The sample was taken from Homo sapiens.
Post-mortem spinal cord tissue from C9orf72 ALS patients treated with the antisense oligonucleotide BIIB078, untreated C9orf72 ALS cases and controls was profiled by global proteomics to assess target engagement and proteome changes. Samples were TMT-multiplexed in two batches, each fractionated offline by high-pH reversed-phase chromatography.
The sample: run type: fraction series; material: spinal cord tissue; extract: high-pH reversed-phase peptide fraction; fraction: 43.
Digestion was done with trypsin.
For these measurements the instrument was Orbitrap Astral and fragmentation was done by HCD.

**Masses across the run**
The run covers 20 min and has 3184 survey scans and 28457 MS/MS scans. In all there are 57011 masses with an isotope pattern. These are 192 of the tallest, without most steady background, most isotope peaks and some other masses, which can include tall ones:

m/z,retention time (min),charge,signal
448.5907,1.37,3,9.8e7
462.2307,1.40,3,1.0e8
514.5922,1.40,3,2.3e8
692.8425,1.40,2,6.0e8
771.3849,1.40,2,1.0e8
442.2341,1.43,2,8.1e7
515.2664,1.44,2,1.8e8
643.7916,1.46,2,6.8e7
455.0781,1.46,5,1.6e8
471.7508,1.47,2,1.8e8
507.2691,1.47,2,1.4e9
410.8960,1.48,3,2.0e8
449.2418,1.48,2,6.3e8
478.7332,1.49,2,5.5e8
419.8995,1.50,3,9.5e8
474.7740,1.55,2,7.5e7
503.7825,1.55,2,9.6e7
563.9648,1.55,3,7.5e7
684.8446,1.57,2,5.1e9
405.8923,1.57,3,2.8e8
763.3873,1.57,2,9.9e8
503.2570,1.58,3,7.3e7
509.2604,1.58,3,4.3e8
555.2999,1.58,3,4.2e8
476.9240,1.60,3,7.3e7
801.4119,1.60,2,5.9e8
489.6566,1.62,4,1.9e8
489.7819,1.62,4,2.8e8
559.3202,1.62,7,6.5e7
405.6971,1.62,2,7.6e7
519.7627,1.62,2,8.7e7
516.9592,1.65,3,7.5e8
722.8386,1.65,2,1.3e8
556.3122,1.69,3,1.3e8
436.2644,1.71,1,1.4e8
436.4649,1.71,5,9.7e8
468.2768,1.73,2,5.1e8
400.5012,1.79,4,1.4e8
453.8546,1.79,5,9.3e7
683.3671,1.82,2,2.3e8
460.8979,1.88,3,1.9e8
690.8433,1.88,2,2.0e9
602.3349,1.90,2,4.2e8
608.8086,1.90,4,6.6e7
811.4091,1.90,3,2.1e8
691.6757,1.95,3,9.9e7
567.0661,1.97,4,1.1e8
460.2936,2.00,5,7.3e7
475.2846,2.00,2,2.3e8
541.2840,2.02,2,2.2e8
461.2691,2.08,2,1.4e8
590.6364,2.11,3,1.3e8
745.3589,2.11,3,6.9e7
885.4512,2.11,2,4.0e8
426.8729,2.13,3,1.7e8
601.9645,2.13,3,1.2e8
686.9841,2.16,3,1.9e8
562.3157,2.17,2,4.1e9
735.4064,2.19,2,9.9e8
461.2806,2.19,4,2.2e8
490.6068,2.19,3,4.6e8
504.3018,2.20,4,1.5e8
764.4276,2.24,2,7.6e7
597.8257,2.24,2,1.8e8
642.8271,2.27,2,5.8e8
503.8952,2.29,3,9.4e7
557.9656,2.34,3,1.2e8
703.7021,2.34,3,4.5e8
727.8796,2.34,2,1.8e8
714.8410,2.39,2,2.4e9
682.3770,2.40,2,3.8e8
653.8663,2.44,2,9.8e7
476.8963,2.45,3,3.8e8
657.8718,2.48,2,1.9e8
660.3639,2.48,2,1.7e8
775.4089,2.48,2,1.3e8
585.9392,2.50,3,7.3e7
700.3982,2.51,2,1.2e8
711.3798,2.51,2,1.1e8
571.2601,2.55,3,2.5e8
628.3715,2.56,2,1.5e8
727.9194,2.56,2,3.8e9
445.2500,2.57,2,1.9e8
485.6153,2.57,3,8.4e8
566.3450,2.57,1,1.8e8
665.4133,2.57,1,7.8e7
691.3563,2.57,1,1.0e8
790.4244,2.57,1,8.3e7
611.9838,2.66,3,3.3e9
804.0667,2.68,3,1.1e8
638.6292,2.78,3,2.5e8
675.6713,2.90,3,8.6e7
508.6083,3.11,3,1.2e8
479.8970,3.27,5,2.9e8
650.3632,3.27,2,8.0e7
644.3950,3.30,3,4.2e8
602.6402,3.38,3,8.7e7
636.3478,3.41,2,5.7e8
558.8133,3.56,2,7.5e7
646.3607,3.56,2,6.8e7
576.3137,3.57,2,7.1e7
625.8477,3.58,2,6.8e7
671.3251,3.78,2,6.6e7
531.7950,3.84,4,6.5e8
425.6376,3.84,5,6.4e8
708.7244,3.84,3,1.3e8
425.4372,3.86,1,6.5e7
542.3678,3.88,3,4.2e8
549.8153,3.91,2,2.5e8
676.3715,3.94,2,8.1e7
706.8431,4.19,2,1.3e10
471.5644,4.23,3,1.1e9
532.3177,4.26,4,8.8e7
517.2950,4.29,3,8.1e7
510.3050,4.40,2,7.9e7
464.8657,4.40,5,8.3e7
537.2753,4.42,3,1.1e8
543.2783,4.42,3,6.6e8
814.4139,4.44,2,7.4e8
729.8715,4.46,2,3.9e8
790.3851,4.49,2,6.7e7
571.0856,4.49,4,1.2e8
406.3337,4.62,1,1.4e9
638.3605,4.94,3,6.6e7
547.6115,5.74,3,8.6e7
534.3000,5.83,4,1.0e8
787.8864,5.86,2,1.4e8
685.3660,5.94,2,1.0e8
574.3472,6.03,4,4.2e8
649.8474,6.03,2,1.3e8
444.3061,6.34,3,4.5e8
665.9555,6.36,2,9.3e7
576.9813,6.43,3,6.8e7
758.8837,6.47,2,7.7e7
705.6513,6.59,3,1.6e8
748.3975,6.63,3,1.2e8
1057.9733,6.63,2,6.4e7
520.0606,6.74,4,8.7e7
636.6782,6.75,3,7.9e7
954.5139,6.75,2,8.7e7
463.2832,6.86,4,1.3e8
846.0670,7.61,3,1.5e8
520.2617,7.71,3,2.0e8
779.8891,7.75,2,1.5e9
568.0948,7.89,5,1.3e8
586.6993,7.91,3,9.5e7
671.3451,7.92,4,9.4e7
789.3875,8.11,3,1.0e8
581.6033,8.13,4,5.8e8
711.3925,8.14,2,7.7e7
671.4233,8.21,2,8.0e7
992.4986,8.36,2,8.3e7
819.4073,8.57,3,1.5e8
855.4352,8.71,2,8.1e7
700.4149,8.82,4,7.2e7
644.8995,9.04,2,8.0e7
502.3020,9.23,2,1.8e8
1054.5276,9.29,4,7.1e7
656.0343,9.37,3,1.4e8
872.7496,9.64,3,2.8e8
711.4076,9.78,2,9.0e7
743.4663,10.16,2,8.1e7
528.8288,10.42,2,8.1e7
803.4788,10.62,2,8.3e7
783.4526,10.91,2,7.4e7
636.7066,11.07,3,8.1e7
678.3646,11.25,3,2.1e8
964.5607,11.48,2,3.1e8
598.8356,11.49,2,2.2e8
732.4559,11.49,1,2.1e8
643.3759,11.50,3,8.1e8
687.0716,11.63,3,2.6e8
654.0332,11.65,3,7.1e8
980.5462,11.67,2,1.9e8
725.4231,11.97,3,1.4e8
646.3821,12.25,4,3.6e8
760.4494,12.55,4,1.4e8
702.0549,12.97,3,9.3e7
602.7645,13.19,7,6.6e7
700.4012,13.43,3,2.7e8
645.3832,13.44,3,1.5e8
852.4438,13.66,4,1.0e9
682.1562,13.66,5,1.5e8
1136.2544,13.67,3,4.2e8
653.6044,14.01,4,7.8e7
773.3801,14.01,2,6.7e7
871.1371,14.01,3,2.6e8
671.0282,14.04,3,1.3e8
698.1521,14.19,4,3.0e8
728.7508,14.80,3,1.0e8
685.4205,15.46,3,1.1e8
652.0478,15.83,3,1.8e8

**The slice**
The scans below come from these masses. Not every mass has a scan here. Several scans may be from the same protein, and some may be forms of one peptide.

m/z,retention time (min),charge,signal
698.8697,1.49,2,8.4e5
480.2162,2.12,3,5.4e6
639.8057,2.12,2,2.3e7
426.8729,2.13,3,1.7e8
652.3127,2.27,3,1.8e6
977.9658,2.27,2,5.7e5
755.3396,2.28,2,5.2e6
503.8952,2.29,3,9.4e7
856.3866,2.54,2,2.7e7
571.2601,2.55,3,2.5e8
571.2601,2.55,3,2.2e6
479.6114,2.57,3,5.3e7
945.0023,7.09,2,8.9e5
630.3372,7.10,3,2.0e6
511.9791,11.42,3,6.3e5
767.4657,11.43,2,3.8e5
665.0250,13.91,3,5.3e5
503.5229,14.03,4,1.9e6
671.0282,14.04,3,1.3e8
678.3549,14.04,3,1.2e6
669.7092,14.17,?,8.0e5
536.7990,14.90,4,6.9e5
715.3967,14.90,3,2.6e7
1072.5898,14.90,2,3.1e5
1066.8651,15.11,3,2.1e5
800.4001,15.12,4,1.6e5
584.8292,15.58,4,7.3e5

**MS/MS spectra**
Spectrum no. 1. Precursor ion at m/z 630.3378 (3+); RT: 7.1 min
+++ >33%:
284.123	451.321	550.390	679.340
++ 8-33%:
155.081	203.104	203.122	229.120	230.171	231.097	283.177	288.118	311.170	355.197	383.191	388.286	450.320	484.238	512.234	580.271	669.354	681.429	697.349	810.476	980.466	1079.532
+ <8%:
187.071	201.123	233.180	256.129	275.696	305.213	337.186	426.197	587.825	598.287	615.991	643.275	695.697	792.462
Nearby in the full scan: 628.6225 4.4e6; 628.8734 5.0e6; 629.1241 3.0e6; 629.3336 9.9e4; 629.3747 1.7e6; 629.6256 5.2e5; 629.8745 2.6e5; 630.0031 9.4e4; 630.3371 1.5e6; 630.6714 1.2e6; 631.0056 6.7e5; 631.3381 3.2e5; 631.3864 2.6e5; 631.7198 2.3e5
Matched peaks: 155.08 is internal-GP; 187.07 is internal-EG; 201.12 is internal-EV-CO; 203.10 is a2; 229.12 is internal-EV; 231.10 is b2; 275.70 is y2++; 284.12 is internal-PGE; 288.12 is b3; 305.21 is cleaved tag; 311.17 is internal-GVGP; 383.19 is internal-VPGE; 426.20 is b5-H2O; 451.32 is y1; 512.23 is internal-PGEVE; 550.39 is y2; 580.27 is b7-H2O; 587.83 is y8-H2O++; 598.29 is b7; 643.28 is internal-PGEVEM; 669.35 is a8; 679.34 is b8-H2O; 681.43 is y3; 697.35 is b8; 792.46 is y4-H2O; 810.48 is y4; 980.47 is b11; 1079.53 is b12
Sequences that fit: {"TEGVGPGVPGEVEMVK[+304.2071]": "99%"}

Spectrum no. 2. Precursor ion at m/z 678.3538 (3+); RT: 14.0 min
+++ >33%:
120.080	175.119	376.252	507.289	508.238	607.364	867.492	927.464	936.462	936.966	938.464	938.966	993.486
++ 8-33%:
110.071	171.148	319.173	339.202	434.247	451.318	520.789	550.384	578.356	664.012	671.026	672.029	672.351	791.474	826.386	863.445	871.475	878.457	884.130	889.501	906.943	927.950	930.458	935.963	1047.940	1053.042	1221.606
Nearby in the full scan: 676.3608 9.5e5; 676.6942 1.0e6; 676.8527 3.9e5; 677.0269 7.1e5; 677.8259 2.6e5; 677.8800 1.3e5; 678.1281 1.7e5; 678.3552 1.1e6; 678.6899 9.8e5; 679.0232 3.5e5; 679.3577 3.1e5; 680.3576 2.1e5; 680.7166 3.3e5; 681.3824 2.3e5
Matched peaks: no ion series assigned
Sequences that fit: no confident match

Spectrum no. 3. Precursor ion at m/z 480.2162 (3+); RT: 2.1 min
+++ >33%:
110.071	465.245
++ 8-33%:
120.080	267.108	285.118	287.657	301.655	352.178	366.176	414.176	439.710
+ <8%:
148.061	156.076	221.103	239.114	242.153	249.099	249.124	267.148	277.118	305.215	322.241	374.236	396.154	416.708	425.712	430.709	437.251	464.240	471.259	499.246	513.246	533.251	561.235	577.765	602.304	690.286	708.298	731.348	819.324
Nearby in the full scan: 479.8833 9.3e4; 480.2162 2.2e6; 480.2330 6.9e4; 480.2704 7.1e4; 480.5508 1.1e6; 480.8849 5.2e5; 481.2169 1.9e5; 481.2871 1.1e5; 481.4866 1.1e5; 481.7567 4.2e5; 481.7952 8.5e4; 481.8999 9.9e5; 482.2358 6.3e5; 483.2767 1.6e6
Matched peaks: 110.07 is Imm-H; 120.08 is Imm-F; 148.06 is y1; 249.12 is internal-EF-CO; 267.11 is y2-H2O; 277.12 is internal-EF; 285.12 is y2; 301.66 is b2++; 305.22 is cleaved tag; 366.18 is b3++; 396.15 is y3-H2O; 414.18 is internal-HEF; 430.71 is b4-H2O++; 437.25 is a1; 439.71 is b4++; 465.25 is b1; 513.25 is b5++; 561.24 is y4; 577.77 is b6++; 602.30 is b2; 690.29 is y5-H2O; 708.30 is y5; 731.35 is b3; 819.32 is y6-H2O
Sequences that fit: {"[+304.2071]-C[+57.0215]HEFFEHE": "99%"}

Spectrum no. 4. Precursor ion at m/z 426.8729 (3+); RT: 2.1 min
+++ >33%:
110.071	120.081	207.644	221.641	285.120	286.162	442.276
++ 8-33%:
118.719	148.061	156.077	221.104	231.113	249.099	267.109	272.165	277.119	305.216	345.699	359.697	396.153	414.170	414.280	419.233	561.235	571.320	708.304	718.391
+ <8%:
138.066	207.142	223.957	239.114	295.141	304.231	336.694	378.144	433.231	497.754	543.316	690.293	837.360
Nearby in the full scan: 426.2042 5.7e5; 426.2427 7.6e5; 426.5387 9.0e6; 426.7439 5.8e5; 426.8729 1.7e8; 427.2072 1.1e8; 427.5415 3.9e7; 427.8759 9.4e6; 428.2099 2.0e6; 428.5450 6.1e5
Against scan 3, the neutral mass is about 160.03 Da lighter. The two peak together, so the shorter may have broken off the longer in the ion source. Recurring here: scan 3's y1, y2, y4 and y5. Moved by the same mass, divided by the ion's charge: scan 3's b2 to 442.28 (b1 here), b2++ to 221.64 (b1++ here), b3 to 571.32 (b2 here), b3++ to 286.16 (b2++ here), b4++ to 359.70 (b3++ here).
Matched peaks: 110.07 is Imm-H; 120.08 is Imm-F; 148.06 is y1; 221.64 is b1++; 267.11 is y2-H2O; 277.12 is internal-EF; 285.12 is y2; 286.16 is b2++; 305.22 is cleaved tag; 359.70 is b3++; 396.15 is y3-H2O; 414.28 is a1; 433.23 is b4++; 442.28 is b1; 497.75 is b5++; 543.32 is a2; 561.24 is y4; 571.32 is b2; 690.29 is y5-H2O; 708.30 is y5; 718.39 is b3
Sequences that fit: {"[+304.2071]-HEFFEHE": "98%"}

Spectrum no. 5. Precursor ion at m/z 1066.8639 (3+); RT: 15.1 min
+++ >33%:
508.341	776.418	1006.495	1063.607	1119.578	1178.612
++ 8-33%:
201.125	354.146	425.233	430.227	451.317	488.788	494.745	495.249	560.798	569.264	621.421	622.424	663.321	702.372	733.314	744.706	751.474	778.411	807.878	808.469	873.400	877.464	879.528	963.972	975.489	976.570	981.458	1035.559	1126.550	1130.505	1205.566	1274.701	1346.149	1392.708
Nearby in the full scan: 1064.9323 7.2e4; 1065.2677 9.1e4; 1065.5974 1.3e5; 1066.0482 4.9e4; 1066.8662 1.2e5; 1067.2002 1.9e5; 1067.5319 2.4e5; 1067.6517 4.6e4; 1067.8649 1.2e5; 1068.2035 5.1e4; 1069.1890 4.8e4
Matched peaks: 451.32 is y1; 488.79 is y6++; 508.34 is y2; 621.42 is y3; 663.32 is b3; 702.37 is y10-NH3++; 776.42 is b4; 877.46 is b5; 879.53 is y5; 976.57 is y6; 1006.50 is b6; 1063.61 is y7; 1119.58 is b7; 1178.61 is y8; 1274.70 is y9-NH3
Sequences that fit: {"[+304.2071]-NEDLTELLNGMDEELDSPEELGK[+304.2071]": "99%"}

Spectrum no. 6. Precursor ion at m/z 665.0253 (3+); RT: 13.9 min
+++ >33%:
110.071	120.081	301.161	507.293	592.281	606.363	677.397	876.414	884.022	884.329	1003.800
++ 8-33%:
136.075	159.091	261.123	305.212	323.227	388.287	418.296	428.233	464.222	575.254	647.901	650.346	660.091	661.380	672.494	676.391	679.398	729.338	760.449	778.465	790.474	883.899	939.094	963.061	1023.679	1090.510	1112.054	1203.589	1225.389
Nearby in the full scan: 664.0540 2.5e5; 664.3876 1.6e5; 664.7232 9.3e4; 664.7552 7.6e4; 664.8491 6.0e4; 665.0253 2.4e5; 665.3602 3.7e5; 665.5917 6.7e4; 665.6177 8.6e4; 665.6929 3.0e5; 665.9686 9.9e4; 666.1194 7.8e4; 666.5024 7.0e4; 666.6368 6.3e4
Matched peaks: 110.07 is Imm-H; 120.08 is Imm-F; 136.08 is Imm-Y; 301.16 is y3; 305.21 is cleaved tag; 464.22 is y4; 507.29 is b2; 575.25 is y5-NH3; 592.28 is y5; 606.36 is b3; 677.40 is b4; 729.34 is y6; 790.47 is b5; 876.41 is y7; 1090.51 is y9; 1203.59 is y10
Sequences that fit: {"[+304.2071]-AMVALIDVFHQYS[-18.0106]GR": "85%", "something else": "15%"}

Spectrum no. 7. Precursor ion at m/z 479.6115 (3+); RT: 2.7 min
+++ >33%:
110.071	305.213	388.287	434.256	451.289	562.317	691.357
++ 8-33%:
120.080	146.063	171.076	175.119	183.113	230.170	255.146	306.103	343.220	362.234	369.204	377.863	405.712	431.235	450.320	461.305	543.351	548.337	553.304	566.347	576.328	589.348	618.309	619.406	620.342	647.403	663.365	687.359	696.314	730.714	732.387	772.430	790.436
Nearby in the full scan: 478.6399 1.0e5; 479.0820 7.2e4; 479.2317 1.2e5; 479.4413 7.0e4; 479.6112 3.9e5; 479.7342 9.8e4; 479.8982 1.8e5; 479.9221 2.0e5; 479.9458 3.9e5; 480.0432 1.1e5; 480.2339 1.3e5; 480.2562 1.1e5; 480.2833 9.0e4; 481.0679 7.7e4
Matched peaks: 305.21 is cleaved tag; 434.26 is b1; 548.34 is y2; 562.32 is b2; 647.40 is y3; 663.37 is a3; 691.36 is b3; 790.44 is b4
Sequences that fit: {"[+304.2071]-EQEVVD[-18.0106]K[+304.2071]": "80%", "something else": "20%"}

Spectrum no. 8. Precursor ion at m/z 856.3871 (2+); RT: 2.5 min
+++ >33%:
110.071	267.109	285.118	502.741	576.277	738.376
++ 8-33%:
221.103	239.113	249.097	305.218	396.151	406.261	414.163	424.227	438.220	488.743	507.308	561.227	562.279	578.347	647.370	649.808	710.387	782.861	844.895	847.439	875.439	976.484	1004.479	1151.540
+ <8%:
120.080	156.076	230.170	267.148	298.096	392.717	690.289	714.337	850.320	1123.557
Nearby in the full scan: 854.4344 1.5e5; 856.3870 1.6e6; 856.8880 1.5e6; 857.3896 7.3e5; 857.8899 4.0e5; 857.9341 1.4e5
Against scan 3, the neutral mass is about 273.13 Da heavier. Shared peaks include that scan's y2 and y4. Shifted by that mass, divided by the ion's charge: scan 3's b1 to 738.38 (b4 here), b2 to 875.44 (b5 here), b2++ to 438.22 (b5++ here), b3 to 1004.48 (b6 here), b3++ to 502.74 (b6++ here).
Matched peaks: 110.07 is Imm-H; 120.08 is Imm-F; 267.11 is y2-H2O; 285.12 is y2; 298.10 is internal-C[+57.0215]H; 396.15 is y3-H2O; 406.26 is b1; 414.16 is y3; 438.22 is b5++; 502.74 is b6++; 507.31 is b2; 561.23 is y4; 576.28 is b7++; 578.35 is b3; 649.81 is b8++; 690.29 is y5-H2O; 714.34 is b9++; 738.38 is b4; 782.86 is b10++; 847.44 is a5; 875.44 is b5; 976.48 is a6; 1004.48 is b6; 1123.56 is a7; 1151.54 is b7
Sequences that fit: {"[+304.2071]-TTAC[+57.0215]HEFFEHE": "99%"}

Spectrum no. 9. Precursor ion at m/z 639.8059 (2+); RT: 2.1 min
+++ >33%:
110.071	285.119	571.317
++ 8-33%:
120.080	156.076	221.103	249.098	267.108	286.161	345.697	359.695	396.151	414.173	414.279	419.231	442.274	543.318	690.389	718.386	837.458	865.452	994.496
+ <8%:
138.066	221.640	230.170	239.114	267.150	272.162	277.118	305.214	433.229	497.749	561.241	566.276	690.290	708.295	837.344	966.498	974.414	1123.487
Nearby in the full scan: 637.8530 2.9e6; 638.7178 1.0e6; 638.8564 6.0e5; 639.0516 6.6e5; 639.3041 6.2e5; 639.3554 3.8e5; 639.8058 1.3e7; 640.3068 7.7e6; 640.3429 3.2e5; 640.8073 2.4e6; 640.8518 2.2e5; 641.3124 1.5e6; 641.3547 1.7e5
The same neutral mass as scan 4, at another charge and at about the same time. Shared peaks include scan 4's b1, b2, b3, b4++, b5++, y2 and y5.
Matched peaks: 110.07 is Imm-H; 120.08 is Imm-F; 267.11 is y2-H2O; 277.12 is internal-EF; 285.12 is y2; 305.21 is cleaved tag; 396.15 is y3-H2O; 414.28 is a1; 433.23 is b4++; 442.27 is b1; 497.75 is b5++; 543.32 is a2; 566.28 is b6++; 571.32 is b2; 690.29 is y5-H2O; 690.39 is a3; 708.30 is y5; 718.39 is b3; 837.34 is y6; 837.46 is a4; 865.45 is b4; 966.50 is a5; 994.50 is b5
Sequences that fit: {"[+304.2071]-HEFFEHE": "99%"}

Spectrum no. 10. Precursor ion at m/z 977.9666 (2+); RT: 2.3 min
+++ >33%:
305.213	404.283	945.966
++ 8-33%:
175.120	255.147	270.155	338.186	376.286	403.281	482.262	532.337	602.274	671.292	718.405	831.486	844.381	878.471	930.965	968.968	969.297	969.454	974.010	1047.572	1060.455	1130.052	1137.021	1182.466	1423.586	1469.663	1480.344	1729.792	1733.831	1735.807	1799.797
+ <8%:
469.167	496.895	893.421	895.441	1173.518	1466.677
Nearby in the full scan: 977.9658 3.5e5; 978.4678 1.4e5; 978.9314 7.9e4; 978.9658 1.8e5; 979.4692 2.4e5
Matched peaks: 175.12 is y1; 255.15 is y2-NH3; 305.21 is cleaved tag; 376.29 is a1; 404.28 is b1; 532.34 is b2; 718.41 is b4; 831.49 is b5; 945.97 is precursor-CH4SO++; 968.97 is precursor-H2O++; 969.45 is precursor-NH3++; 1047.57 is b7; 1423.59 is y13
Sequences that fit: {"[+304.2071]-VQGELSESNC[+57.0215]GAM[+15.9949]PR": "90%"}

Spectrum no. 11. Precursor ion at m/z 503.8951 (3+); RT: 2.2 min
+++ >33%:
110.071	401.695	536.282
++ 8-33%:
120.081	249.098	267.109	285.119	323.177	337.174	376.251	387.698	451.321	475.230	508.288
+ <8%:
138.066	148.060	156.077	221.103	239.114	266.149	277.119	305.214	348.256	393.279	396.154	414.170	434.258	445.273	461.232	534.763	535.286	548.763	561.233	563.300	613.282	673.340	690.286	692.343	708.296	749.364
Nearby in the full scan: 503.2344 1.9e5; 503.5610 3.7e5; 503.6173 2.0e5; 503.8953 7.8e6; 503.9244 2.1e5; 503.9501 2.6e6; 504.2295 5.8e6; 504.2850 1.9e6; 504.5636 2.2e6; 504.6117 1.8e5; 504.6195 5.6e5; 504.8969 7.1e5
Against scan 3, this peptide measures about 71.04 Da heavier. Recurring here: that scan's y1, y2, y4 and y5. Shifted by that mass, divided by the ion's charge: scan 3's b1 to 536.28 (b2 here), b2 to 673.34 (b3 here), b2++ to 337.17 (b3++ here), b3++ to 401.70 (b4++ here), b4++ to 475.23 (b5++ here).
Matched peaks: 110.07 is Imm-H; 120.08 is Imm-F; 148.06 is y1; 267.11 is y2-H2O; 277.12 is internal-EF; 285.12 is y2; 305.21 is cleaved tag; 337.17 is b3++; 348.26 is a1; 376.25 is b1; 396.15 is y3-H2O; 401.70 is b4++; 475.23 is b5++; 508.29 is a2; 536.28 is b2; 548.76 is b6++; 561.23 is y4; 613.28 is b7++; 673.34 is b3; 690.29 is y5-H2O; 708.30 is y5
Sequences that fit: {"[+304.2071]-AC[+57.0215]HEFFEHE": "99%"}

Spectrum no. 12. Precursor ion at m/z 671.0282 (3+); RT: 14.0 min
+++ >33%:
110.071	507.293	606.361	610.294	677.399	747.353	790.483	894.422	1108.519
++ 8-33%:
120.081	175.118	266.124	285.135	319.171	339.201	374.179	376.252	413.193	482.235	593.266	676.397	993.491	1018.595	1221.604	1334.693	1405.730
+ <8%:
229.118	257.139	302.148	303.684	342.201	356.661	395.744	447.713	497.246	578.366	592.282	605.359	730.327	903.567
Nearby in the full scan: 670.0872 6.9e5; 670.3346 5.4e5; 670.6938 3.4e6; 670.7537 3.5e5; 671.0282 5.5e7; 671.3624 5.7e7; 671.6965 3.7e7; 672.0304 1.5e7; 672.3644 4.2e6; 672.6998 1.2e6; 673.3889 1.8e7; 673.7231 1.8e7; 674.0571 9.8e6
Compared with scan 6, this peptide measures about 18.01 Da heavier. The peaks in common include scan 6's b2, b3, b4 and b5. Shifted by that mass: that scan's y3 to 319.17, y4 to 482.24, y5 to 610.29, y6 to 747.35, y7 to 894.42.
Matched peaks: 110.07 is Imm-H; 120.08 is Imm-F; 175.12 is y1; 229.12 is internal-ID; 257.14 is internal-FH-CO; 266.12 is internal-HQ; 285.14 is internal-FH; 302.15 is y3-NH3; 319.17 is y3; 342.20 is internal-LID; 374.18 is y6++; 376.25 is b1; 413.19 is internal-FHQ; 447.71 is y7++; 482.24 is y4; 497.25 is y8++; 507.29 is b2; 578.37 is a3; 592.28 is y5-H2O; 593.27 is y5-NH3; 606.36 is b3; 610.29 is y5; 677.40 is b4; 730.33 is y6-NH3; 747.35 is y6; 790.48 is b5; 894.42 is y7; 903.57 is b6; 993.49 is y8; 1018.60 is b7; 1108.52 is y9; 1221.60 is y10; 1334.69 is y11; 1405.73 is y12
Sequences that fit: {"[+304.2071]-AMVALIDVFHQYSGR": "99%"}

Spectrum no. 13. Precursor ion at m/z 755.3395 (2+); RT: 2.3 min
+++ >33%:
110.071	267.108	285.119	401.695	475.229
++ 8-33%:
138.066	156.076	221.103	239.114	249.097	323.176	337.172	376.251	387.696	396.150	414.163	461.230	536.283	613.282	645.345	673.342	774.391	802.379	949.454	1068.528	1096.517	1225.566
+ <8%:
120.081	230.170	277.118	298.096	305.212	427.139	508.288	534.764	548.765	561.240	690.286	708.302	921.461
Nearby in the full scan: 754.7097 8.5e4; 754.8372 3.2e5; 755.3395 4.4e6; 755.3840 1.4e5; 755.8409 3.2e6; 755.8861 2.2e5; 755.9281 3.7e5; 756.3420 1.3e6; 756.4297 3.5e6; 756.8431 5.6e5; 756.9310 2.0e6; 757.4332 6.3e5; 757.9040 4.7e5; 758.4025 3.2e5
The same neutral mass as scan 11, in a different charge state and at about the same time. Recurring here: scan 11's b2, b3, b4++, b5++, b6++, b7++, y2 and y5.
Matched peaks: 110.07 is Imm-H; 120.08 is Imm-F; 267.11 is y2-H2O; 277.12 is internal-EF; 285.12 is y2; 298.10 is internal-C[+57.0215]H; 305.21 is cleaved tag; 376.25 is b1; 396.15 is y3-H2O; 401.70 is b4++; 414.16 is y3; 427.14 is internal-C[+57.0215]HE; 475.23 is b5++; 508.29 is a2; 536.28 is b2; 548.77 is b6++; 613.28 is b7++; 645.35 is a3; 673.34 is b3; 690.29 is y5-H2O; 708.30 is y5; 774.39 is a4; 802.38 is b4; 921.46 is a5; 949.45 is b5; 1068.53 is a6; 1096.52 is b6; 1225.57 is b7
Sequences that fit: {"[+304.2071]-AC[+57.0215]HEFFEHE": "99%"}

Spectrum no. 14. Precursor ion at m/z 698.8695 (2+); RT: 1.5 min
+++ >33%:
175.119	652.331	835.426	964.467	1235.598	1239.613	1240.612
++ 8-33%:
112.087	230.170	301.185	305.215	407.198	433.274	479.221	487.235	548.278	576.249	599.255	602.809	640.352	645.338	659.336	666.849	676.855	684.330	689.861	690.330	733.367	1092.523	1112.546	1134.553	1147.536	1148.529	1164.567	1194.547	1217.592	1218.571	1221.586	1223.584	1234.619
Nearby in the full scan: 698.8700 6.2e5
Matched peaks: 112.09 is Imm-R-NH3; 175.12 is y1; 305.22 is cleaved tag; 433.27 is b1; 548.28 is y6; 689.86 is precursor-H2O++; 733.37 is b4-NH3; 835.43 is y9; 964.47 is y10
Sequences that fit: {"[+304.2071]-QESTVGGGTTR": "90%"}

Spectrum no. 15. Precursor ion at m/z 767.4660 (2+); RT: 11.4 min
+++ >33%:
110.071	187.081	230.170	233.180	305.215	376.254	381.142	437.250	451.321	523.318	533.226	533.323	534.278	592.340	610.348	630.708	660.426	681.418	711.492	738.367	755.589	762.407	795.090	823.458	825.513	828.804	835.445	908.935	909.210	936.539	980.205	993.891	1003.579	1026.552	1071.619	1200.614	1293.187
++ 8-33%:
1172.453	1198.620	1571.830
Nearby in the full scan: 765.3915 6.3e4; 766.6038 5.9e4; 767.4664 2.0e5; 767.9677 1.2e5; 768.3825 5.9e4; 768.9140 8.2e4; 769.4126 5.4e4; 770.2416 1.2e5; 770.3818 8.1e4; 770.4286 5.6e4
Matched peaks: 305.22 is cleaved tag; 376.25 is b1; 451.32 is y1; 523.32 is b2; 592.34 is b3-H2O; 610.35 is b3; 823.46 is b5; 825.51 is y4; 936.54 is b6
Sequences that fit: {"[+304.2071]-AFSVNIFK[+304.2071]": "99%"}

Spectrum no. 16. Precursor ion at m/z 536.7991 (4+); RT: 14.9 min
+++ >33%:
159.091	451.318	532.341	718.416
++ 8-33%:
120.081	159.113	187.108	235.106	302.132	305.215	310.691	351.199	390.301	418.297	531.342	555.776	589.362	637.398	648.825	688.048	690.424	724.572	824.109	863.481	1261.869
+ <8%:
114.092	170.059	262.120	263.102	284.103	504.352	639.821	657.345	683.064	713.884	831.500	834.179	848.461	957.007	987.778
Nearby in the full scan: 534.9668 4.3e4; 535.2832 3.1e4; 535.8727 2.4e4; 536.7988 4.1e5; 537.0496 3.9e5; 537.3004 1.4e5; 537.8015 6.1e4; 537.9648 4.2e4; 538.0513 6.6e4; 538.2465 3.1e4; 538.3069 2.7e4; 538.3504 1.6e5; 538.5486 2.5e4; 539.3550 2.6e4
Matched peaks: 120.08 is Imm-F; 159.09 is Imm-W; 159.11 is internal-SV-CO; 187.11 is internal-SV; 235.11 is internal-DF-CO; 262.12 is internal-FN; 263.10 is internal-DF; 302.13 is internal-SVD; 305.22 is cleaved tag; 310.69 is y2-NH3++; 390.30 is a1; 418.30 is b1; 451.32 is y1; 504.35 is a2; 532.34 is b2; 555.78 is y6-NH3++; 637.40 is y2; 648.83 is y8-NH3++; 657.35 is y8++; 690.42 is a3; 713.88 is y9++; 718.42 is b3; 831.50 is b4; 848.46 is y4-NH3
Sequences that fit: {"[+304.2071]-LNWLSVDFNNWK[+304.2071]": "99%"}

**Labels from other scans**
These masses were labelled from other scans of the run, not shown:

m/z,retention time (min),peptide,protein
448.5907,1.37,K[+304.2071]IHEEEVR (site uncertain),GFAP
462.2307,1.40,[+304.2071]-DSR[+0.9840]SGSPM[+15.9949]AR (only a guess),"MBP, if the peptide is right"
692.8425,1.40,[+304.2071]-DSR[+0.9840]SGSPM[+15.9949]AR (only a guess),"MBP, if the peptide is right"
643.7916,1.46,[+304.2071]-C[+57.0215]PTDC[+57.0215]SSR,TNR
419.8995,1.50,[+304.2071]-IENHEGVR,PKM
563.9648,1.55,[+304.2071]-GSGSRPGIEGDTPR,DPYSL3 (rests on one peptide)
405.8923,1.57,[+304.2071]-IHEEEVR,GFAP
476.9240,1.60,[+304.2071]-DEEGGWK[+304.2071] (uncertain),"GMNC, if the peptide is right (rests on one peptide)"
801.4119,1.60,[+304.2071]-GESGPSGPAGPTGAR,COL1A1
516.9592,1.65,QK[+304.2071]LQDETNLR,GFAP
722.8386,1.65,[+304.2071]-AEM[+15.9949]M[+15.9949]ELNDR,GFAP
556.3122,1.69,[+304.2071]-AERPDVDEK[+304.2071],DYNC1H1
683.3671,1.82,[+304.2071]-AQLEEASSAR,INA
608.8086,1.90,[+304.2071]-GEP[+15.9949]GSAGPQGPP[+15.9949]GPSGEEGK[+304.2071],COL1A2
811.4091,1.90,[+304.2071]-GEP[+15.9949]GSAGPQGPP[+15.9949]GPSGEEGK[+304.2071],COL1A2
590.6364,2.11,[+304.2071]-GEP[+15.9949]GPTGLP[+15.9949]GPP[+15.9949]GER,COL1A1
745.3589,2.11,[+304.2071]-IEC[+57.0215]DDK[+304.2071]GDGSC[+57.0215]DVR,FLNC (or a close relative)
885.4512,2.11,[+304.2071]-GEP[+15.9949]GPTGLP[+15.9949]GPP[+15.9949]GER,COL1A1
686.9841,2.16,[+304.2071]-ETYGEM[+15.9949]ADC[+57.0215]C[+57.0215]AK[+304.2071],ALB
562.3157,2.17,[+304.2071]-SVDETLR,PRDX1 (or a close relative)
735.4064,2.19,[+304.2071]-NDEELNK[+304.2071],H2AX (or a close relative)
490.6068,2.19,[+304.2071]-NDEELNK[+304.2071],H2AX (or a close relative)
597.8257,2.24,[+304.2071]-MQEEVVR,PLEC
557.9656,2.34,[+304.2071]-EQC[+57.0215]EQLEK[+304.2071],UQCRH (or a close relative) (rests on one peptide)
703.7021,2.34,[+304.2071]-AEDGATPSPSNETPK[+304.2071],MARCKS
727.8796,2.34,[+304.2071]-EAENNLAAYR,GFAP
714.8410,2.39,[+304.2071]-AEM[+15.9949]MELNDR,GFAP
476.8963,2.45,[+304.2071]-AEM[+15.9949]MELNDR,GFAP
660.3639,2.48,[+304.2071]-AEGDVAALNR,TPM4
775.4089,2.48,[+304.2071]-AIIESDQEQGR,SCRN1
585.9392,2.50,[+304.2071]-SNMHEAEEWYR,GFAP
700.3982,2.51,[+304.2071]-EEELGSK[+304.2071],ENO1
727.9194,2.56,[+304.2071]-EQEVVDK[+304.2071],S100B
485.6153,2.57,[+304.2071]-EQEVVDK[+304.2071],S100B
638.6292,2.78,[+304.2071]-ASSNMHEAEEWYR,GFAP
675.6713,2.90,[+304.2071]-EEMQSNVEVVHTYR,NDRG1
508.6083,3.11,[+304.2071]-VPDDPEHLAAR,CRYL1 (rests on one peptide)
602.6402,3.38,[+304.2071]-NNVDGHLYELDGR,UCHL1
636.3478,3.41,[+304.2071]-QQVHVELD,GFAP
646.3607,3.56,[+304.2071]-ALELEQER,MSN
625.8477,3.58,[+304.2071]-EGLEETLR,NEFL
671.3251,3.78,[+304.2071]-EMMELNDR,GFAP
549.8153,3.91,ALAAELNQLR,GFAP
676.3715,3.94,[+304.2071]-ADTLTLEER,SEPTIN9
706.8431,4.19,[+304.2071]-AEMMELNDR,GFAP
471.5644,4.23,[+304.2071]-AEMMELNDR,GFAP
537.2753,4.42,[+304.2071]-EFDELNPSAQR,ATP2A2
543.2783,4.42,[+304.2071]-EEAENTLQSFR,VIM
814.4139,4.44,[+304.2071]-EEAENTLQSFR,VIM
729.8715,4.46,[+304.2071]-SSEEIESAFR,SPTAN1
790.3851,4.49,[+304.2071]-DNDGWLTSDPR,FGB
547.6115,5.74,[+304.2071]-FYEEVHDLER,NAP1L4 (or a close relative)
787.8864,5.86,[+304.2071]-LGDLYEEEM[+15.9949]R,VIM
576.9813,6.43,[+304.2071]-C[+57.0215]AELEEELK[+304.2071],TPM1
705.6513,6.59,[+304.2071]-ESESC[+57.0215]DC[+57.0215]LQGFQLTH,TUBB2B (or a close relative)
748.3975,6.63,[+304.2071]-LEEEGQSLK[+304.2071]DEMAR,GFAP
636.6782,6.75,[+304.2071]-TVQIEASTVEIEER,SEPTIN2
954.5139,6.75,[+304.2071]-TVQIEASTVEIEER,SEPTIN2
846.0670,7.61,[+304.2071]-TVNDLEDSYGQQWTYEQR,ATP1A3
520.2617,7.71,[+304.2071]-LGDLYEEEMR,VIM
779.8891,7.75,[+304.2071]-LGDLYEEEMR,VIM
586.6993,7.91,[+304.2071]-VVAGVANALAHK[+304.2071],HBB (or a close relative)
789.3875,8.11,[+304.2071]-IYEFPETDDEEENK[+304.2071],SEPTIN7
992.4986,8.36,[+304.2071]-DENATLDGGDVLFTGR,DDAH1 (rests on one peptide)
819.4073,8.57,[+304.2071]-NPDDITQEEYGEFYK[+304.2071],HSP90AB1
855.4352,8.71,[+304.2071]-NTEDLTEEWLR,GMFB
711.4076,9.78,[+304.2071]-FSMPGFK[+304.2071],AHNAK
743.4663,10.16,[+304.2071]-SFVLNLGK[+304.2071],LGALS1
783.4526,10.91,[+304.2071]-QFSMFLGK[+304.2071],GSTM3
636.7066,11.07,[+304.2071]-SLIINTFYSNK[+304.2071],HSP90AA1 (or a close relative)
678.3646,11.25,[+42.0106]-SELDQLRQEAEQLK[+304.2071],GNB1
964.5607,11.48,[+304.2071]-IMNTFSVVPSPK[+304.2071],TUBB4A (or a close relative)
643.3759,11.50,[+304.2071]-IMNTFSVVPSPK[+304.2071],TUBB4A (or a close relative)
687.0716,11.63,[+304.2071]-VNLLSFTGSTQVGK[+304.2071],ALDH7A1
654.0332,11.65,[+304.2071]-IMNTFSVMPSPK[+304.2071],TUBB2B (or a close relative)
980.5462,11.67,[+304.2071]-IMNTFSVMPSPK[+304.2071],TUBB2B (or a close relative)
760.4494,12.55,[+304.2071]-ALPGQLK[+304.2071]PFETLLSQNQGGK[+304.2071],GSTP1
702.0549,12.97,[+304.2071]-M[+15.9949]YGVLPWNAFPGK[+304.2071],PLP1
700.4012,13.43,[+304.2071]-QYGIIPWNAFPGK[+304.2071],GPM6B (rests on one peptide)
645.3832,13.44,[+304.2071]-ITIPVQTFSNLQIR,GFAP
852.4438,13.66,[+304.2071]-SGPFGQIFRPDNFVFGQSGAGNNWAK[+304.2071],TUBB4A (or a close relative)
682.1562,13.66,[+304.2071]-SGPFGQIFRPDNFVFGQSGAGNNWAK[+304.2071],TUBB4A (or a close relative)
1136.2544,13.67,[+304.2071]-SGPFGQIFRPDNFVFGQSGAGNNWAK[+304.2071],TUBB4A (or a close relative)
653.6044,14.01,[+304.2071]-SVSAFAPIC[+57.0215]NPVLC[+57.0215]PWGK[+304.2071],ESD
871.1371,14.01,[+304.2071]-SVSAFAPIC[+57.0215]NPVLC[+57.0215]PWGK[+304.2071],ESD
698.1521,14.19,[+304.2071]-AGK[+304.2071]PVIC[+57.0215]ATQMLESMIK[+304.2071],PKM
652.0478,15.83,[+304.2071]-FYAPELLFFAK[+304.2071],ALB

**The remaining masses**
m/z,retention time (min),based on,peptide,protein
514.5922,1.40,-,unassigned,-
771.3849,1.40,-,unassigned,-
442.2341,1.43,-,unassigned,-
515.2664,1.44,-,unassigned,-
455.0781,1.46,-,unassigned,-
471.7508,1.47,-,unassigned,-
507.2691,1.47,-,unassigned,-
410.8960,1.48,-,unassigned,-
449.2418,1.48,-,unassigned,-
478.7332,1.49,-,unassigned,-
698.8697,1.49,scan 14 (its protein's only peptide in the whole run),[+304.2071]-QESTVGGGTTR,COL14A1 (rests on one peptide)
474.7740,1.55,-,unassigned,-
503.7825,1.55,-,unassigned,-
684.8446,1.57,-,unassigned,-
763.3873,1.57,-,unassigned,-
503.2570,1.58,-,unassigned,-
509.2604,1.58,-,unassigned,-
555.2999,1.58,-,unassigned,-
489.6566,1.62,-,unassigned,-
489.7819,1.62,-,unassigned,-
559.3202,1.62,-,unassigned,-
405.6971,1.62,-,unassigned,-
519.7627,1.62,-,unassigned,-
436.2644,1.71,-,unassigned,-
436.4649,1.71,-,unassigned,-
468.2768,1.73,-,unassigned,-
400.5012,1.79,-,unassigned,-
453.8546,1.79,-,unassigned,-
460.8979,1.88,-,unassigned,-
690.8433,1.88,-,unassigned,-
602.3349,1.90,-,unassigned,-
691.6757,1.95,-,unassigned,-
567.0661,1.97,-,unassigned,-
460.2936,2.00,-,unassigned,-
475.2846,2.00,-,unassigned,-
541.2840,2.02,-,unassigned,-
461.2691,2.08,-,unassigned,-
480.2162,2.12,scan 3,[+304.2071]-C[+57.0215]HEFFEHE,S100B
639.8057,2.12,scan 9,[+304.2071]-HEFFEHE,S100B
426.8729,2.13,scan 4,[+304.2071]-HEFFEHE,S100B
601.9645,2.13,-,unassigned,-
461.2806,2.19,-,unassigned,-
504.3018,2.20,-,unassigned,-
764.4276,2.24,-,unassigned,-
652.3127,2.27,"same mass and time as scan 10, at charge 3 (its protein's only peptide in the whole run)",[+304.2071]-VQGELSESNC[+57.0215]GAM[+15.9949]PR,CNTNAP1 (rests on one peptide)
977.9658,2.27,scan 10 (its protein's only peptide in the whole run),[+304.2071]-VQGELSESNC[+57.0215]GAM[+15.9949]PR,CNTNAP1 (rests on one peptide)
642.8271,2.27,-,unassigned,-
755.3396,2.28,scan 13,[+304.2071]-AC[+57.0215]HEFFEHE,S100B
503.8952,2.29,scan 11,[+304.2071]-AC[+57.0215]HEFFEHE,S100B
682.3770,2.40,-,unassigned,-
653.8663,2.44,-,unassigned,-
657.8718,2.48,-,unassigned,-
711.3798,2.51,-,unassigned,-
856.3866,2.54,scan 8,[+304.2071]-TTAC[+57.0215]HEFFEHE,S100B
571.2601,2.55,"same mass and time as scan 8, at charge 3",[+304.2071]-TTAC[+57.0215]HEFFEHE,S100B
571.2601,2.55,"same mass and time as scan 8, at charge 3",[+304.2071]-TTAC[+57.0215]HEFFEHE,S100B
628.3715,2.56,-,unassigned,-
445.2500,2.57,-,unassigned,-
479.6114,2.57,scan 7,[+304.2071]-EQEVVD[-18.0106]K[+304.2071] (uncertain),"S100B, if the peptide is right"
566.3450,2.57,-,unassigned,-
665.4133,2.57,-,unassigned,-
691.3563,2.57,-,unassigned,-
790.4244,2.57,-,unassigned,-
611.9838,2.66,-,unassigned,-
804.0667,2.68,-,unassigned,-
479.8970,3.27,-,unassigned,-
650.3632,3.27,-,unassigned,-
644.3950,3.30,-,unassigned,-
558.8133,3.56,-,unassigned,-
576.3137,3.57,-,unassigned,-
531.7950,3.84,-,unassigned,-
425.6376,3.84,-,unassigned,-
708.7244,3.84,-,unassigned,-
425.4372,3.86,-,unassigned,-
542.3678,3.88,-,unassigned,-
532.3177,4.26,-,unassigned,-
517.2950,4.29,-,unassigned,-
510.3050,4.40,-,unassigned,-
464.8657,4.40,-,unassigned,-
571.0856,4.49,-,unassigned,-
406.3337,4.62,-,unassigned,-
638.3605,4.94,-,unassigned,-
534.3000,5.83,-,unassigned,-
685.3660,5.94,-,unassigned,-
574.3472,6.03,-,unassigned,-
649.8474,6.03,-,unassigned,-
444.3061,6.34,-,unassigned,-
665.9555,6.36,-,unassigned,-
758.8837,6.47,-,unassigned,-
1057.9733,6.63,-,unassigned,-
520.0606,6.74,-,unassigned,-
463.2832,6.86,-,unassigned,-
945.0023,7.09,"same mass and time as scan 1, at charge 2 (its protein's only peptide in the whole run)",TEGVGPGVPGEVEMVK[+304.2071],MAPK3 (rests on one peptide)
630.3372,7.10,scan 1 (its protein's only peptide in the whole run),TEGVGPGVPGEVEMVK[+304.2071],MAPK3 (rests on one peptide)
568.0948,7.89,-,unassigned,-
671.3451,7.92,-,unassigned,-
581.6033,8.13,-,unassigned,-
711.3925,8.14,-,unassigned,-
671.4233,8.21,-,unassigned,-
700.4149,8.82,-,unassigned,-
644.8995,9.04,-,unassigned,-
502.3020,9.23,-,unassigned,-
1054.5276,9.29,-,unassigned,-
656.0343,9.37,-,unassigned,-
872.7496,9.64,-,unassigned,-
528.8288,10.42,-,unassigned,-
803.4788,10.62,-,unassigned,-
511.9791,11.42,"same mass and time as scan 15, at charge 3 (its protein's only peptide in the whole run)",[+304.2071]-AFSVNIFK[+304.2071],LAMP1 (rests on one peptide)
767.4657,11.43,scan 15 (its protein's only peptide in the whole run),[+304.2071]-AFSVNIFK[+304.2071],LAMP1 (rests on one peptide)
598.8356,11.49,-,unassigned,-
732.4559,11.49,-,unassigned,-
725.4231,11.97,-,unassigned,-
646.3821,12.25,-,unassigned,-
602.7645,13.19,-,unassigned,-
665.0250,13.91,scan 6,[+304.2071]-AMVALIDVFHQYS[-18.0106]GR,S100B
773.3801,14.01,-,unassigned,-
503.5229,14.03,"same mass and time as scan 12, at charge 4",[+304.2071]-AMVALIDVFHQYSGR,S100B
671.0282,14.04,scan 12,[+304.2071]-AMVALIDVFHQYSGR,S100B
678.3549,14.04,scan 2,unassigned,-
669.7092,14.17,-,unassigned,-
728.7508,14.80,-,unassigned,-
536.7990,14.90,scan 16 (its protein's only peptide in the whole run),[+304.2071]-LNWLSVDFNNWK[+304.2071],PTGES3 (rests on one peptide)
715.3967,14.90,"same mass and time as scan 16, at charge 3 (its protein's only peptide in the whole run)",[+304.2071]-LNWLSVDFNNWK[+304.2071],PTGES3 (rests on one peptide)
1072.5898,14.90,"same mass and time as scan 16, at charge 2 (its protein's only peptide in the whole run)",[+304.2071]-LNWLSVDFNNWK[+304.2071],PTGES3 (rests on one peptide)
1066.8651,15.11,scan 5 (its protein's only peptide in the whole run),[+304.2071]-NEDLTELLNGMDEELDSPEELGK[+304.2071],ANK3 (rests on one peptide)
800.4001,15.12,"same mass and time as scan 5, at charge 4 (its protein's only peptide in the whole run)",[+304.2071]-NEDLTELLNGMDEELDSPEELGK[+304.2071],ANK3 (rests on one peptide)
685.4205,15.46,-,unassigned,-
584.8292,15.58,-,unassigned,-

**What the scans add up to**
- Scans 3, 4, 6, 8, 9, 11, 12 and 13: 5 peptides of Protein S100-B (S100B, P04271). These scans cover residues 7-21 and 82-92 of its 92 residues. Scan 7 may belong here too.